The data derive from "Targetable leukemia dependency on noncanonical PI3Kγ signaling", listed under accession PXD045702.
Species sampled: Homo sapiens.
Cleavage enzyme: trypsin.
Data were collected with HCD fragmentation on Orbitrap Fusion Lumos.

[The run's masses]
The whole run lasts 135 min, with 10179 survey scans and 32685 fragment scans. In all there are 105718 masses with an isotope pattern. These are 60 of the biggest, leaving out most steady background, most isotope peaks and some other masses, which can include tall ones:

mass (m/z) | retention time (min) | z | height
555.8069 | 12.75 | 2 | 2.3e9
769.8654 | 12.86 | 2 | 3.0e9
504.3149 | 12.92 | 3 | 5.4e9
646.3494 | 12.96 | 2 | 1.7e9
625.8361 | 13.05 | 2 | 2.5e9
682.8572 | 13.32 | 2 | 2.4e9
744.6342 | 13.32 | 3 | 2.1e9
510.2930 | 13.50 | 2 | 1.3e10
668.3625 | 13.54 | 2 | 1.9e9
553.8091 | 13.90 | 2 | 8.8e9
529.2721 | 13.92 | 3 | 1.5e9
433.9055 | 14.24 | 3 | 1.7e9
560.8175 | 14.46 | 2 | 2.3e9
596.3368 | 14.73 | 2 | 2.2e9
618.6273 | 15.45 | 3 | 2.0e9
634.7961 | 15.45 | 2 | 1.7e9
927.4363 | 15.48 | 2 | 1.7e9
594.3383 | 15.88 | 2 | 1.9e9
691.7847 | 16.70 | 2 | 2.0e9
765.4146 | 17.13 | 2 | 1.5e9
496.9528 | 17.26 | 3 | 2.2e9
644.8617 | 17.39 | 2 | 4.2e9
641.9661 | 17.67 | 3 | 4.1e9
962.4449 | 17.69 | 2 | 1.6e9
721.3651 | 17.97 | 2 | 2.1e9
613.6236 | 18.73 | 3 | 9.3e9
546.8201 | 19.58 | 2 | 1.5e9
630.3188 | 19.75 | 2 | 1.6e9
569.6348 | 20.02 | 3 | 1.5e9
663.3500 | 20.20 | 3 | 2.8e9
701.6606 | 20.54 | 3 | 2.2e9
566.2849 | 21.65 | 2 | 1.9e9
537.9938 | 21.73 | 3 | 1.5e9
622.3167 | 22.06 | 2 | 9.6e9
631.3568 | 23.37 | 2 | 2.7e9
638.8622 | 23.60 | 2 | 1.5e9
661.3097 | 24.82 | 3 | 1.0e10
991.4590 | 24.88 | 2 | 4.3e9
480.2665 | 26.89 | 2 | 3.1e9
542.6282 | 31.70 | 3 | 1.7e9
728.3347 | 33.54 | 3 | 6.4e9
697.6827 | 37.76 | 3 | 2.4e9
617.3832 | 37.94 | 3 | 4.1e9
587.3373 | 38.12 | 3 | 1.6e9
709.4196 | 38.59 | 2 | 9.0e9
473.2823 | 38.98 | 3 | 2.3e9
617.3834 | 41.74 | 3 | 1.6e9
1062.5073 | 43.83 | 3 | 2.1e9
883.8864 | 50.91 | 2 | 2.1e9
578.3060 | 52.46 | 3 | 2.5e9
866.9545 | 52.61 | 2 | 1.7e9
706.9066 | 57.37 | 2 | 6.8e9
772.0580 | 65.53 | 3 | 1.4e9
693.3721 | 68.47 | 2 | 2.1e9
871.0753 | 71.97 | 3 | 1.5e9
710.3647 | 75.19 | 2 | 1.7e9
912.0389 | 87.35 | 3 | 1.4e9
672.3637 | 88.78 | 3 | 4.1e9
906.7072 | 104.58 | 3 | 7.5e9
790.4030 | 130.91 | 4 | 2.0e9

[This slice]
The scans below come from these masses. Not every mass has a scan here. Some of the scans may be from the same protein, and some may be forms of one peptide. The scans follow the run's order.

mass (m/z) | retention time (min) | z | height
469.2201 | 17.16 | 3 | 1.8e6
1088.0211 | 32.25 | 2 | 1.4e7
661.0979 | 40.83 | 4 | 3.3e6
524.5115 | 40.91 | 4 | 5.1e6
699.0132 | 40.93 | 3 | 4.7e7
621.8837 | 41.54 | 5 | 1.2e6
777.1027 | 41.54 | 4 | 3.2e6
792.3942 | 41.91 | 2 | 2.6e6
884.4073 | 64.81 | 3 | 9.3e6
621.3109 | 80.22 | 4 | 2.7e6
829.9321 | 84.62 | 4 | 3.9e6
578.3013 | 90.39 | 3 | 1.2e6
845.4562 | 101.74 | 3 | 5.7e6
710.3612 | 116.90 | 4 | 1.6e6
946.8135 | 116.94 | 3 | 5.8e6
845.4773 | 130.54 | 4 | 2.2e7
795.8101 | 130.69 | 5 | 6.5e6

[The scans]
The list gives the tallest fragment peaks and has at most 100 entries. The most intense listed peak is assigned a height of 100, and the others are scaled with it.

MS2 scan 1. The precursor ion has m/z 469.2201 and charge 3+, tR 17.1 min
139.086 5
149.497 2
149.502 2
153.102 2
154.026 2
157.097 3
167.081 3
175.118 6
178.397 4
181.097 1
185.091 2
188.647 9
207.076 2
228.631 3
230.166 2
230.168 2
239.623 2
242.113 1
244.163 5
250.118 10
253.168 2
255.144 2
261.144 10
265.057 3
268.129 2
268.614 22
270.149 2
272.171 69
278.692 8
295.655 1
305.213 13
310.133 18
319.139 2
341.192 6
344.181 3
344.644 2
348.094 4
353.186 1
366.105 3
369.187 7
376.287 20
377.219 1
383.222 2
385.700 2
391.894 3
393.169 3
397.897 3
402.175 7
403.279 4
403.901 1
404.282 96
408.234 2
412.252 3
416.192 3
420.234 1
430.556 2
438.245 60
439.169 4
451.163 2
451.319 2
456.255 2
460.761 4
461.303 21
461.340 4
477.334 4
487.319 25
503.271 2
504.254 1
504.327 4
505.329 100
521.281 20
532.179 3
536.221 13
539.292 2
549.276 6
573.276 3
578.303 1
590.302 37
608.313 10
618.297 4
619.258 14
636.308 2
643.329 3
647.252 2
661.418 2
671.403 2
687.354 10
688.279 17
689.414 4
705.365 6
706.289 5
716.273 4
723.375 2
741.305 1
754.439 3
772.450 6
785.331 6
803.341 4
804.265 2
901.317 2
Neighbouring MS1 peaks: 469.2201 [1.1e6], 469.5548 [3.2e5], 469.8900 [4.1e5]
Interpretation: [TMTpro]-VTPST[Phospho]PS[Phospho]PR, 0.95
Fragment matches: 505.33 b2 | 404.28 b1 | 272.17 y2 | 438.25 y4-H3PO4 | 487.32 b2-H2O | 268.61 y4 2+ | 376.29 a1 | 310.13 y5-H3PO4 2+ | 619.26 y5-H3PO4 | 536.22 y4 | 305.21 tag ion | 402.18 y7-H3PO4 2+ | 175.12 y1 | 341.19 y3-H3PO4 | 772.45 b5-H3PO4 | 706.29 y6-H3PO4 | 348.09 int(PST[Phospho]-H2O) | 477.33 a2 | 439.17 y3 | 689.41 b4 | 803.34 y7-H3PO4 | 366.11 int(PST[Phospho]) | 167.08 int(PS-H2O) | 157.10 int(PS-CO) | 265.06 int(PS[Phospho]) | 185.09 int(PS) | 255.14 y2-NH3 | 804.27 y6 | 671.40 b4-H2O | 661.42 a4 | 451.16 y7 2+ | 901.32 y7

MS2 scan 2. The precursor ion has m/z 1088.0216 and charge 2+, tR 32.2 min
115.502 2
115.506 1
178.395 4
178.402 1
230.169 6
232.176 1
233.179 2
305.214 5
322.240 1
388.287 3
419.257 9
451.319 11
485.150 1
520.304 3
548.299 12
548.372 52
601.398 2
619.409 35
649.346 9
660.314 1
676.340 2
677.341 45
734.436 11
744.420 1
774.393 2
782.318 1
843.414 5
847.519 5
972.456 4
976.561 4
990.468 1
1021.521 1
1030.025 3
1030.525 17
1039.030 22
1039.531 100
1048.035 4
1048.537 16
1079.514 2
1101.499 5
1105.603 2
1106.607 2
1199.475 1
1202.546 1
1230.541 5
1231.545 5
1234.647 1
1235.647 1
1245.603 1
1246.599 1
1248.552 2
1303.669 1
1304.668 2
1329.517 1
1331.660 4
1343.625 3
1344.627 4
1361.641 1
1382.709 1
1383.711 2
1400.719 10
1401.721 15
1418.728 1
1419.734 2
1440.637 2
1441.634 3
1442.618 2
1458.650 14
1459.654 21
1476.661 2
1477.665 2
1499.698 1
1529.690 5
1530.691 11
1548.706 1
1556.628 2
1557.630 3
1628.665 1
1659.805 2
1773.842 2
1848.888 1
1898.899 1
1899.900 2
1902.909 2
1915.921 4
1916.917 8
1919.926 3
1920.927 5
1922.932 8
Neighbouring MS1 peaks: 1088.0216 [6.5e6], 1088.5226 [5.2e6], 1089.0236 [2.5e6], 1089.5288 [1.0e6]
Interpretation: no confident match

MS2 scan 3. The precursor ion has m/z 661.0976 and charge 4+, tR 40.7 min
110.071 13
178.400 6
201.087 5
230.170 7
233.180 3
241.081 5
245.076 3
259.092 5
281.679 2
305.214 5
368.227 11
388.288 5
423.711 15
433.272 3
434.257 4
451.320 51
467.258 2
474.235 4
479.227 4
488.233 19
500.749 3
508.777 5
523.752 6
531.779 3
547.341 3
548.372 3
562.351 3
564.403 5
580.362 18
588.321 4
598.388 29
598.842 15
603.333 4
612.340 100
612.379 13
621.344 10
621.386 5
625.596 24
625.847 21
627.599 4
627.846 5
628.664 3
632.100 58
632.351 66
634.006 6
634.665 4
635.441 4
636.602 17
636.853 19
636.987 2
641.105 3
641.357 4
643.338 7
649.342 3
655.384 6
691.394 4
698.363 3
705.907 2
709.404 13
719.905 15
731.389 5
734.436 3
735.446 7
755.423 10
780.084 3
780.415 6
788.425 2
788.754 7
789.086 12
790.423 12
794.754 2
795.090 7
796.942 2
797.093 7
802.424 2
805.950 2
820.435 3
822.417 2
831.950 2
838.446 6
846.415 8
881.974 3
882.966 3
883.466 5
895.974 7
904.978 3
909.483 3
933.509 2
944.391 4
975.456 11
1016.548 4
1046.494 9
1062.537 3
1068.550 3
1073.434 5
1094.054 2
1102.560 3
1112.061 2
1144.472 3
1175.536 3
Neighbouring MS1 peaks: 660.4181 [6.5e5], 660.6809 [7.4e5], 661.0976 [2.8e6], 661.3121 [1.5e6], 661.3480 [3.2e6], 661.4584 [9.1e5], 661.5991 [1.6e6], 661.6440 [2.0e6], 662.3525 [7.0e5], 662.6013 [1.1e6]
Interpretation: [TMTpro]-NK[TMTpro]TEDLEATS[Phospho]EHFK[TMTpro], 0.95
Fragment matches: 451.32 y1 | 598.39 y2 | 636.85 precursor-H3PO4 4+ 13C | 636.60 precursor-H3PO4 4+ | 598.84 b5 2+ | 719.91 b7 2+ | 110.07 immonium H | 368.23 y3 2+ | 755.42 b8 2+ | 735.45 y3 | 655.38 b6 2+ | 305.21 tag ion | 904.98 b11-H3PO4 2+ | 933.51 y5-H3PO4 | 805.95 b9 2+ | 796.94 b9-H2O 2+ | 1112.06 y13 2+ | 467.26 y5-H3PO4 2+

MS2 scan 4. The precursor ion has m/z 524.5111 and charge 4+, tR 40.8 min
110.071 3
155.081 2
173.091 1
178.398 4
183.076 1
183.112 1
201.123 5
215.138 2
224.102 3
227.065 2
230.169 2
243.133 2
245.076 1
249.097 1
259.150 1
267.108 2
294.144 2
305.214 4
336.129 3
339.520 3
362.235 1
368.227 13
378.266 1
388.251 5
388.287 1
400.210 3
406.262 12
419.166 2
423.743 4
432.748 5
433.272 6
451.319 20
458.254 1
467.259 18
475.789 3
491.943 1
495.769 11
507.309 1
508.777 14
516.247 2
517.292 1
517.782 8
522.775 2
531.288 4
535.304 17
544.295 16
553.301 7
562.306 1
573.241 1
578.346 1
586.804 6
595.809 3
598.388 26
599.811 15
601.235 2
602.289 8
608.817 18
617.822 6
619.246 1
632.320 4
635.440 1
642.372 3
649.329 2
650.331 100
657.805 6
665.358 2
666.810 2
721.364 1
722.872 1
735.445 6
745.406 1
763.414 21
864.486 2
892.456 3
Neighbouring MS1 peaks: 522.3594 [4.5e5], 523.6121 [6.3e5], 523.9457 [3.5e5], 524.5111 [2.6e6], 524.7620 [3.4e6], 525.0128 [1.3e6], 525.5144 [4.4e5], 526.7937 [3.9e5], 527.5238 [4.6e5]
Against scan 3, this peptide measures about 546.35 Da lighter. Recurring here: that scan's y1, y2, y3 and y3 2+.
Interpretation: [TMTpro]-TEDLEATS[Phospho]EHFK[TMTpro], 0.95
Fragment matches: 650.33 b3 | 598.39 y2 | 763.41 b4 | 451.32 y1 | 467.26 y5-H3PO4 2+ | 535.30 b2 | 368.23 y3 2+ | 406.26 b1 | 517.78 y6-H3PO4 2+ | 602.29 y7 2+ | 553.30 y7-H3PO4 2+ | 657.81 y8-H2O 2+ | 735.45 y3 | 617.82 y8-H3PO4 2+ | 432.75 y4 2+ | 632.32 b3-H2O | 305.21 tag ion | 423.74 y4-H2O 2+ | 892.46 b5 | 110.07 immonium H | 215.14 int(LE-CO) | 864.49 y4 | 243.13 int(LE) | 267.11 int(EH) | 516.25 y5 2+ | 155.08 int(AT-H2O) | 666.81 y8 2+ | 227.07 int(ED-H2O) | 245.08 int(ED) | 507.31 a2 | 173.09 int(AT) | 745.41 b4-H2O | 249.10 int(EH-H2O) | 378.27 a1 | 517.29 b2-H2O

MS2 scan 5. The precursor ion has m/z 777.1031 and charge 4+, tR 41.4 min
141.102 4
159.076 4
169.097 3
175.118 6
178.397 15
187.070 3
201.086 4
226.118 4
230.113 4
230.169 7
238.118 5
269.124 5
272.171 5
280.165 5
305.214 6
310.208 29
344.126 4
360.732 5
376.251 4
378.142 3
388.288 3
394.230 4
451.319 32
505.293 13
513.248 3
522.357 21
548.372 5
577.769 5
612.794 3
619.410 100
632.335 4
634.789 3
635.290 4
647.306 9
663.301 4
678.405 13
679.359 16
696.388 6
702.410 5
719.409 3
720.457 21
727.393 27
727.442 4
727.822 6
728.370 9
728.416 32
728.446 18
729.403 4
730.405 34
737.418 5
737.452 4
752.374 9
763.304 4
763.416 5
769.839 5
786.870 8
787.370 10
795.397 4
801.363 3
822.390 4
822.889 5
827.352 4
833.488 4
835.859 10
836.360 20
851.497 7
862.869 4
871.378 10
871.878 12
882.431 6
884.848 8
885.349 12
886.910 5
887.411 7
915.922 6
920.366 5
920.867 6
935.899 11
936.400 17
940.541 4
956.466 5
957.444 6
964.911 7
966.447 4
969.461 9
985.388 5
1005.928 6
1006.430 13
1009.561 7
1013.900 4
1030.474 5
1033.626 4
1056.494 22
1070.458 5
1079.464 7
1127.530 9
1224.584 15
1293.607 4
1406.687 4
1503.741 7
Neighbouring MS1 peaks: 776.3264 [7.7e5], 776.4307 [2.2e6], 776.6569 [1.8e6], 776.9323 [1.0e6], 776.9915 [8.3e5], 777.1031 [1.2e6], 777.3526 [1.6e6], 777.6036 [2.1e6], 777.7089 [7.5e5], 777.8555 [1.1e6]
Interpretation: [TMTpro]-RAS[Phospho]WAS[Phospho]ENGETDAEGTQMTPAK[TMTpro], 0.98
Fragment matches: 619.41 y3 | 451.32 y1 | 310.21 y3 2+ | 522.36 y2 | 720.46 y4 | 836.36 b12-H3PO4 2+ 13C | 936.40 b14-H3PO4 2+ 13C | 871.88 b13-H3PO4 2+ 13C | 885.35 b12 2+ 13C | 935.90 b14-H3PO4 2+ | 835.86 b12-H3PO4 2+ | 871.38 b13-H3PO4 2+ | 884.85 b12 2+ | 851.50 y5 | 920.87 b13 2+ 13C | 727.82 b10-H3PO4 2+ | 305.21 tag ion | 360.73 y4 2+ | 920.37 b13 2+ | 956.47 b5 | 577.77 b7-H3PO4 2+ | 394.23 b4-H3PO4 2+ | 635.29 b8-H3PO4 2+ 13C | 663.30 b9-H3PO4 2+ | 833.49 y5-H2O | 513.25 b6-H3PO4 2+ | 634.79 b8-H3PO4 2+

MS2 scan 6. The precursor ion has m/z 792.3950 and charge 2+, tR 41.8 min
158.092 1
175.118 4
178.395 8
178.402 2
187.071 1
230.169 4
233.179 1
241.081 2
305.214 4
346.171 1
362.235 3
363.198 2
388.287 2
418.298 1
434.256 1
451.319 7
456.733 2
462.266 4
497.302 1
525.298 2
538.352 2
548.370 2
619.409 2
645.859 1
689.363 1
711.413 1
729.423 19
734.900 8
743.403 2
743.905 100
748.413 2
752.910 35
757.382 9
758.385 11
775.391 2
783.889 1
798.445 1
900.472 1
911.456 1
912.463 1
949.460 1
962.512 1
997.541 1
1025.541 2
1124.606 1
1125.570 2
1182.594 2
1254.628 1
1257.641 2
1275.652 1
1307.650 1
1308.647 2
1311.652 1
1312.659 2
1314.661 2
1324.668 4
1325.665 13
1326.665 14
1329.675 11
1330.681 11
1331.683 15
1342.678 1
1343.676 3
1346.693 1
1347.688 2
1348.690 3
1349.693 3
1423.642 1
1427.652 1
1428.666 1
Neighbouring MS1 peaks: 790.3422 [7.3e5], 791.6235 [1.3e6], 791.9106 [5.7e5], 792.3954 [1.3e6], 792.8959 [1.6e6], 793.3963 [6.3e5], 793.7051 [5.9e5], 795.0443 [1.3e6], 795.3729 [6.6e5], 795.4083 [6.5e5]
Interpretation: [TMTpro]-GYYS[Phospho]PGIVSTR, 0.90
Fragment matches: 729.42 y7 | 757.38 b4-H3PO4 | 305.21 tag ion | 175.12 y1 | 462.27 y4 | 362.24 b1 | 525.30 b2 | 743.40 precursor-H3PO4 2+ | 363.20 y3 | 497.30 a2 | 346.17 y3-NH3 | 711.41 y7-H2O | 911.46 b6-H3PO4 | 158.09 y1-NH3 | 798.45 y8-H3PO4

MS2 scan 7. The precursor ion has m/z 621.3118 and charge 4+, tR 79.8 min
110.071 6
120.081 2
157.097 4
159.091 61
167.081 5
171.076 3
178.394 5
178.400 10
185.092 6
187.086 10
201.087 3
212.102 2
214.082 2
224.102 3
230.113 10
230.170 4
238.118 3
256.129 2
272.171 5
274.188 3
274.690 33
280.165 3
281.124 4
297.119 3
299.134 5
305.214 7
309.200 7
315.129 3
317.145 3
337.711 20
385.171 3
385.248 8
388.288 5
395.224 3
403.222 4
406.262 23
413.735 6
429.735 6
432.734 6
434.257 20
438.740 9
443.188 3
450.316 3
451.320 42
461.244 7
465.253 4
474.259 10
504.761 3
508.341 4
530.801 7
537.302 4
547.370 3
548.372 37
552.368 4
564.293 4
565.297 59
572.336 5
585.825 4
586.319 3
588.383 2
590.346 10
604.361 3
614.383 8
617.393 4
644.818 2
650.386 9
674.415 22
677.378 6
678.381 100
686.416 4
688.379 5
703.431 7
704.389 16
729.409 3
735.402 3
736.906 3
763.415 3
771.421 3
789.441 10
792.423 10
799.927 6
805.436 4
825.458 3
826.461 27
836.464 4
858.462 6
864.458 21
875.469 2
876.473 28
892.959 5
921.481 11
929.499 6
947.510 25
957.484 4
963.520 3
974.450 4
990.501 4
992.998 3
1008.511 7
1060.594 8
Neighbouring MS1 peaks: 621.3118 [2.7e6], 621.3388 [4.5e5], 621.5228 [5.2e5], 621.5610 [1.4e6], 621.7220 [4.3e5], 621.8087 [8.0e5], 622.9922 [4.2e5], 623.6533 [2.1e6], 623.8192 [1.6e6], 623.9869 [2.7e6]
Interpretation: [TMTpro]-EMLWGSSTQLASDGS[Phospho]PK[TMTpro], 0.99
Fragment matches: 678.38 b3 | 159.09 immonium W | 565.30 b2 | 451.32 y1 | 548.37 y2 | 274.69 y2 2+ | 876.47 y6-H3PO4 | 947.51 y7-H3PO4 | 406.26 a1 | 674.42 y4-H3PO4 | 864.46 b4 | 337.71 y4-H3PO4 2+ | 434.26 b1 | 921.48 b5 | 789.44 y5-H3PO4 | 474.26 y7-H3PO4 2+ | 230.11 int(TQ) | 650.39 a3 | 438.74 y6-H3PO4 2+ | 1060.59 y8-H3PO4 | 305.21 tag ion | 1008.51 b6 | 530.80 y8-H3PO4 2+ | 309.20 y3-H3PO4 2+ | 299.13 int(STQ-H2O) | 836.46 a4 | 617.39 y3-H3PO4 | 537.30 a2 | 990.50 b6-H2O | 974.45 y6 | 317.15 int(STQ) | 395.22 y5-H3PO4 2+ | 212.10 int(TQ-H2O)

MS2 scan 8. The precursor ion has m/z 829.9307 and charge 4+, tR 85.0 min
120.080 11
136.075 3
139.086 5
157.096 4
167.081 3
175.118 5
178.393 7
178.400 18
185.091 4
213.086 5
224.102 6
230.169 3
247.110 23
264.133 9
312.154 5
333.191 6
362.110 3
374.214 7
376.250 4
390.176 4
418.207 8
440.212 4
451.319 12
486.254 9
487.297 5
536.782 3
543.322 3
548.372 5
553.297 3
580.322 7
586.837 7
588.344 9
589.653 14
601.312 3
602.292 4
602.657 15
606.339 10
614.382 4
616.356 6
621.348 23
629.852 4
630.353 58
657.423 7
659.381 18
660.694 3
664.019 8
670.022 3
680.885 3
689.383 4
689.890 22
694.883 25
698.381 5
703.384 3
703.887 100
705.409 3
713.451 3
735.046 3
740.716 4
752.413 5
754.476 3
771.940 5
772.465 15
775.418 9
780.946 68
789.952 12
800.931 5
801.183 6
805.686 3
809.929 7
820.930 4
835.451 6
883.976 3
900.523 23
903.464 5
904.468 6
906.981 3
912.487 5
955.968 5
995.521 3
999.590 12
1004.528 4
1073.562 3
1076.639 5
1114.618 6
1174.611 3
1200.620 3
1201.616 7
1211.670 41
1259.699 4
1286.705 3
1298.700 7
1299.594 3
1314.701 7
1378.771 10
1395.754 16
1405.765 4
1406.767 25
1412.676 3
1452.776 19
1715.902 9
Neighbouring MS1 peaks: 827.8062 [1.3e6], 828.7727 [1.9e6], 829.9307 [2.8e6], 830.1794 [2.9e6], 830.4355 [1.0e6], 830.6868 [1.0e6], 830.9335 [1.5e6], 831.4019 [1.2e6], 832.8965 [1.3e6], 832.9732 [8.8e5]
Interpretation: [TMTpro]-LRPQSAQSSFPPS[Phospho]PGPSPDVQLATLAQR, 0.99
Fragment matches: 703.89 b10 2+ | 630.35 b9 2+ | 1211.67 y11 | 694.88 b10-H2O 2+ | 1406.77 b10 | 900.52 y8 | 621.35 b9-H2O 2+ | 1452.78 y14 | 659.38 y6 | 1395.75 y13 | 772.47 y7 | 999.59 y9 | 120.08 immonium F | 606.34 y11 2+ | 1378.77 a10 | 588.34 y5 | 1715.90 y17-H3PO4 | 775.42 y15 2+ | 586.84 b8 2+ | 374.21 y3 | 1298.70 y12 | 809.93 y16-H3PO4 2+ | 835.45 b13-H3PO4 2+ | 1114.62 y10 | 955.97 y18 2+ | 698.38 y13 2+ | 912.49 b15-H3PO4 2+ | 175.12 y1 | 752.41 b11 2+ | 213.09 int(PD) | 312.15 int(PDV) | 487.30 y4 | 185.09 int(PS) | 1004.53 b17-H3PO4 2+ | 1259.70 b9 | 440.21 int(PDVQ) | 157.10 int(PS-CO) | 167.08 int(PS-H2O) | 883.98 b14-H3PO4 2+ | 543.32 b7 2+ | 906.98 y18-H3PO4 2+ | 553.30 int(PDVQL) | 362.11 int(PPS[Phospho])

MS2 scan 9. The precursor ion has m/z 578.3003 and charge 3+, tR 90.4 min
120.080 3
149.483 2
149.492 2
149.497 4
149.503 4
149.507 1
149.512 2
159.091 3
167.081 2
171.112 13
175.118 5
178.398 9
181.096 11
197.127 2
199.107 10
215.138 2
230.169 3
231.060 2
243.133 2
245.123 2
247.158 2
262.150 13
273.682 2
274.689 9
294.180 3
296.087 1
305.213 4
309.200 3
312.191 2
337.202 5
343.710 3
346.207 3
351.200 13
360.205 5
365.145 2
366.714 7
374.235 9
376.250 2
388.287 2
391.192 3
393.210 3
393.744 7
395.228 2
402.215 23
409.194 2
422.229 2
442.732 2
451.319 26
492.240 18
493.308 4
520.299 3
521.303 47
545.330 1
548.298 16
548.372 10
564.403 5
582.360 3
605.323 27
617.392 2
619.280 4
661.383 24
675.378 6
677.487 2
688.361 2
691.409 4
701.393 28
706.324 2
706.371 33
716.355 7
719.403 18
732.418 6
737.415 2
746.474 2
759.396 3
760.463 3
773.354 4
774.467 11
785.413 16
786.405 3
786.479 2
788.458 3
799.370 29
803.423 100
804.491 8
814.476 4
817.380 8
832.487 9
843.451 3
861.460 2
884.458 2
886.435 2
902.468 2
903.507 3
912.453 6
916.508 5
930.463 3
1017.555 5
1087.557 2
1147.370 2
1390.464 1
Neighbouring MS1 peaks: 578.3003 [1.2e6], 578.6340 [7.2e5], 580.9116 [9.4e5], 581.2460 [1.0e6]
Interpretation: [TMTpro]-S[Phospho]FPTLPTLTESR, 0.99
Fragment matches: 803.42 y7 | 521.30 b2-H3PO4 | 706.37 y6 | 799.37 b4-H2O | 605.32 y5 | 402.22 y7 2+ | 492.24 y4 | 719.40 b4-H3PO4 | 785.41 y7-H2O | 262.15 y2 | 171.11 int(PT-CO) | 181.10 int(PT-H2O) | 199.11 int(PT) | 832.49 b5-H3PO4 | 817.38 b4 | 912.45 b5-H2O | 1017.56 y9 | 916.51 y8 | 175.12 y1 | 619.28 b2 | 305.21 tag ion | 393.21 y7-H2O 2+ | 391.19 y3 | 930.46 b5 | 294.18 int(PTL-H2O) | 120.08 immonium F | 902.47 a5 | 312.19 int(PTL) | 245.12 y2-NH3 | 688.36 y6-H2O | 215.14 int(TL) | 197.13 int(TL-H2O)

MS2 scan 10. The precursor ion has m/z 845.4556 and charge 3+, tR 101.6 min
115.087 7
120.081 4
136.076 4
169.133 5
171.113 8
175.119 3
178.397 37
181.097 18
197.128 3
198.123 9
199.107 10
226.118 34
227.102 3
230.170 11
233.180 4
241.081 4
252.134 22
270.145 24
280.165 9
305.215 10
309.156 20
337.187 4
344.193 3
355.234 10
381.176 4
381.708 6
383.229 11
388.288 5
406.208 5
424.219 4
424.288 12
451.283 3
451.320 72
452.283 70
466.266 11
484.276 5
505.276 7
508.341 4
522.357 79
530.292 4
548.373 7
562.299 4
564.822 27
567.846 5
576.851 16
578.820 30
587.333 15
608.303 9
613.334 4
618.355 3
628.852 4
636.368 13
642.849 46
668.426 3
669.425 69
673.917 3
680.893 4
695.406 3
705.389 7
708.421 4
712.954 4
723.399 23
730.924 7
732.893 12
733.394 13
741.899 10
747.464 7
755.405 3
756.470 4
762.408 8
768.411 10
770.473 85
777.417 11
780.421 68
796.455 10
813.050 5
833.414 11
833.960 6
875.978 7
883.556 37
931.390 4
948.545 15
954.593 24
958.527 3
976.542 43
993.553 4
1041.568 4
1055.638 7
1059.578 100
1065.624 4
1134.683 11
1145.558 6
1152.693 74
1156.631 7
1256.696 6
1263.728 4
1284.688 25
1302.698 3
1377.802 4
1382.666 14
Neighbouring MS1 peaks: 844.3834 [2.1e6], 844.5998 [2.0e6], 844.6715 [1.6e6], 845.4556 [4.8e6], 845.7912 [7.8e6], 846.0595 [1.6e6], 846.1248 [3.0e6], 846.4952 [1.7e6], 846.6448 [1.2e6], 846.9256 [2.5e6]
Interpretation: [TMTpro]-FPSSGPVT[Phospho]PQPTALTFAK[TMTpro], 0.99
Fragment matches: 1059.58 b8-H3PO4 | 770.47 y4 | 522.36 y2 | 1152.69 y8 | 451.32 y1 | 452.28 b1 | 669.43 y3 | 780.42 b5 | 976.54 b7 | 883.56 y5 | 226.12 int(PQ) | 1284.69 b10-H3PO4 | 270.15 int(PTA) | 954.59 y6 | 723.40 b4 | 252.13 int(PTA-H2O) | 181.10 int(PT-H2O) | 576.85 y8 2+ | 948.55 a7 | 1382.67 b10 | 636.37 b3 | 424.29 a1 | 383.23 int(PTAL) | 1134.68 y8-H2O | 305.22 tag ion | 199.11 int(PT) | 198.12 int(PQ-CO) | 762.41 b5-H2O | 171.11 int(PT-CO) | 705.39 b4-H2O | 730.92 y11-H3PO4 2+ | 1055.64 y7 | 1156.63 b9-H3PO4 | 169.13 int(PV-CO) | 567.85 y8-H2O 2+ | 484.28 int(PTALT) | 680.89 y10-NH3 2+ | 1263.73 y9-NH3 | 424.22 int(PQPT) | 120.08 immonium F | 1377.80 y10 | 958.53 b7-H2O | 695.41 a4 | 618.36 b3-H2O | 197.13 int(PV)

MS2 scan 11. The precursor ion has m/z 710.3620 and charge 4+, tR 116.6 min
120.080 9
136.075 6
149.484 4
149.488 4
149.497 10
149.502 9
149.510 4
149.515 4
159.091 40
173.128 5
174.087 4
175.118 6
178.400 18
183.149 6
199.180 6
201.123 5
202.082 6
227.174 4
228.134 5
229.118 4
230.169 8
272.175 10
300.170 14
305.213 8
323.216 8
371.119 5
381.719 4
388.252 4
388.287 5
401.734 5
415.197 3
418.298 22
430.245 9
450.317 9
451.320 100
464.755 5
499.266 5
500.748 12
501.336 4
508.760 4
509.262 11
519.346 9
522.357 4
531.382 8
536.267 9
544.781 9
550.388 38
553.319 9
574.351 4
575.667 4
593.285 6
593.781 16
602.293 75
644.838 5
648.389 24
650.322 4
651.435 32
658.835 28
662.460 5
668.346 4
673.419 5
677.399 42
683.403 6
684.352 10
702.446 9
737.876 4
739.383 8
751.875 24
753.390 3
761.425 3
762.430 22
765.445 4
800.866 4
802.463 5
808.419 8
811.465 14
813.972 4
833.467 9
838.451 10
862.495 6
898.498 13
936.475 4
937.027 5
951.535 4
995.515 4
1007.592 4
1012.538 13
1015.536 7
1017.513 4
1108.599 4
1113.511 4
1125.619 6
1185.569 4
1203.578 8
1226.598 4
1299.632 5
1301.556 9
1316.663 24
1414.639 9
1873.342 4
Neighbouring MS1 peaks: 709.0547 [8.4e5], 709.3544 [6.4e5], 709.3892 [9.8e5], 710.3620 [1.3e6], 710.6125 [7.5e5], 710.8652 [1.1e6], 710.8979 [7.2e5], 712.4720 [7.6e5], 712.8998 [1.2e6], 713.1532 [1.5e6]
Interpretation: [TMTpro]-ITENAS[Phospho]DADLWLLNSC[Carbamidomethyl]TVK[TMTpro], 0.99
Fragment matches: 451.32 y1 | 159.09 immonium W | 550.39 y2 | 651.44 y3 | 648.39 b3 | 1316.66 b10-H3PO4 | 762.43 b4 | 418.30 b1 | 811.47 y4 | 1012.54 y6 | 898.50 y5 | 519.35 b2 | 1301.56 b9 | 833.47 b5 | 1414.64 b10 | 1203.58 b9-H3PO4 | 305.21 tag ion | 1125.62 y7 | 995.52 y6-NH3 | 501.34 b2-H2O | 1108.60 y7-NH3 | 1017.51 b7-H3PO4 | 415.20 int(DLW)

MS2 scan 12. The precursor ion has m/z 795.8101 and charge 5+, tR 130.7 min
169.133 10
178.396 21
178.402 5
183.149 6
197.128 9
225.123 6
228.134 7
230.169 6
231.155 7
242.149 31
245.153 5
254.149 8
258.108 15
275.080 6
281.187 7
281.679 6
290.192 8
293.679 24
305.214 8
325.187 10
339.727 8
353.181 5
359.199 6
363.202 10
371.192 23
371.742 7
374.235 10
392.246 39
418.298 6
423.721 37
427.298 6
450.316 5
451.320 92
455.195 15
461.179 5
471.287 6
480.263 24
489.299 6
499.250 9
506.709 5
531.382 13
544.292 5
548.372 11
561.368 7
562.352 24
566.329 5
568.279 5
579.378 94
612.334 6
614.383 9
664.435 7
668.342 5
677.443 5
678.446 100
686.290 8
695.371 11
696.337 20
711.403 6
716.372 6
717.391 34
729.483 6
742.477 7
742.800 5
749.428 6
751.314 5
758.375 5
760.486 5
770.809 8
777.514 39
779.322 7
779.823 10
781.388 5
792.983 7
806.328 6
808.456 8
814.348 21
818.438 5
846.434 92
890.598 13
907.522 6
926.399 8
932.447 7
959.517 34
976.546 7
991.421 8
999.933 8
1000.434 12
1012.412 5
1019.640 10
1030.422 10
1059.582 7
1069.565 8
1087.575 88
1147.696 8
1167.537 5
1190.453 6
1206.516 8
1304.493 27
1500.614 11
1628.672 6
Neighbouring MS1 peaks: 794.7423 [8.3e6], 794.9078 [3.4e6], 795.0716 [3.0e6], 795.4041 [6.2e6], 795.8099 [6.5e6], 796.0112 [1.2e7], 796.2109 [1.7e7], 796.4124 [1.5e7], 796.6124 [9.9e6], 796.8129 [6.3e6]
Interpretation: [TMTpro]-SPPMELQPPVS[Phospho]PQQSEC[Carbamidomethyl]NPVGALQELVVQK[TMTpro], 0.75; or [TMTpro]-SPPMELQPPVSPQQS[Phospho]EC[Carbamidomethyl]NPVGALQELVVQK[TMTpro], 0.10
Fragment matches (top candidate): 678.45 y3 | 579.38 y2 | 451.32 y1 | 846.43 b5 | 1087.58 b7 | 392.25 b1 | 777.51 y4 | 717.39 b4 | 959.52 b6 | 242.15 int(LQ) | 562.35 y2-NH3 | 371.19 int(ELQ) | 696.34 int(PPMELQ) | 258.11 int(QE) | 455.20 int(PPME) | 890.60 y5 | 1019.64 y6 | 169.13 int(PV-CO) | 325.19 int(PVGA) | 197.13 int(PV) | 686.29 int(PPVS[Phospho]PQ) | 339.73 y3 2+ | 305.21 tag ion | 1147.70 y7 | 254.15 int(PVG) | 1069.57 b7-H2O | 290.19 y2 2+ | 1059.58 a7 | 561.37 y2-H2O | 228.13 int(VQ) | 792.98 y12 2+ | 281.68 y2-NH3 2+ | 489.30 b2 | 471.29 b2-H2O | 275.08 int(C[Carbamidomethyl]N) | 566.33 int(PVGALQ) | 461.18 int(PPVS[Phospho]) | 353.18 int(ELQ-H2O) | 818.44 a5 | 568.28 int(PPMEL) | 760.49 y4-NH3

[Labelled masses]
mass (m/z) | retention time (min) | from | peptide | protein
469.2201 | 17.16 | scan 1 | [TMTpro]-VTPST[Phospho]PS[Phospho]PR | RUNX3
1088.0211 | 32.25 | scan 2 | unassigned | -
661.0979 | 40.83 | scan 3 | [TMTpro]-NK[TMTpro]TEDLEATS[Phospho]EHFK[TMTpro] | VAMP8
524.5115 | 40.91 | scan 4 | [TMTpro]-TEDLEATS[Phospho]EHFK[TMTpro] | VAMP8
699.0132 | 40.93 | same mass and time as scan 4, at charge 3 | [TMTpro]-TEDLEATS[Phospho]EHFK[TMTpro] | VAMP8
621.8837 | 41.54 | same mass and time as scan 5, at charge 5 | [TMTpro]-RAS[Phospho]WAS[Phospho]ENGETDAEGTQMTPAK[TMTpro] | GTF3C1
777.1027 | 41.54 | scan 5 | [TMTpro]-RAS[Phospho]WAS[Phospho]ENGETDAEGTQMTPAK[TMTpro] | GTF3C1
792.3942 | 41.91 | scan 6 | [TMTpro]-GYYS[Phospho]PGIVSTR | GTF3C1
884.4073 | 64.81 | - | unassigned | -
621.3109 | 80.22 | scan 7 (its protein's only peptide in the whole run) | [TMTpro]-EMLWGSSTQLASDGS[Phospho]PK[TMTpro] | DOCK11 (rests on one peptide)
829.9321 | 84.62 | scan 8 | [TMTpro]-LRPQSAQSSFPPS[Phospho]PGPSPDVQLATLAQR | AUP1
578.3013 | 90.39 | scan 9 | [TMTpro]-S[Phospho]FPTLPTLTESR | RUNX3
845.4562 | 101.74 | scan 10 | [TMTpro]-FPSSGPVT[Phospho]PQPTALTFAK[TMTpro] | AUP1
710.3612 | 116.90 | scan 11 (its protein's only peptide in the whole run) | [TMTpro]-ITENAS[Phospho]DADLWLLNSC[Carbamidomethyl]TVK[TMTpro] | CDKAL1 (rests on one peptide)
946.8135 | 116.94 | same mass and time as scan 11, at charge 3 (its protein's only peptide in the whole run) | [TMTpro]-ITENAS[Phospho]DADLWLLNSC[Carbamidomethyl]TVK[TMTpro] | CDKAL1 (rests on one peptide)
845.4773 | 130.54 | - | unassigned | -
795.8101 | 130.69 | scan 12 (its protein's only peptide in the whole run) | [TMTpro]-SPPMELQPPVS[Phospho]PQQSEC[Carbamidomethyl]NPVGALQELVVQK[TMTpro] (site uncertain) | TARBP2 (rests on one peptide)

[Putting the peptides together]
- Scans 1 and 9: 2 peptides of Runt-related transcription factor 3 (RUNX3, Q13761). These scans cover residues 208-216 and 251-262 of its 415 residues.
- Scans 3 and 4: 2 peptides of Vesicle-associated membrane protein 8 (VAMP8, Q9BV40). These scans cover residues 46-59 of its 100 residues.
- Scans 5 and 6: 2 peptides of General transcription factor 3C polypeptide 1 (GTF3C1, Q12789). These scans cover residues 1650-1660 and 1863-1884 of its 2109 residues.
- Scans 8 and 10: 2 peptides of Lipid droplet-regulating VLDL assembly factor AUP1 (AUP1, Q9Y679). These scans cover residues 276-303 and 360-377 of its 410 residues.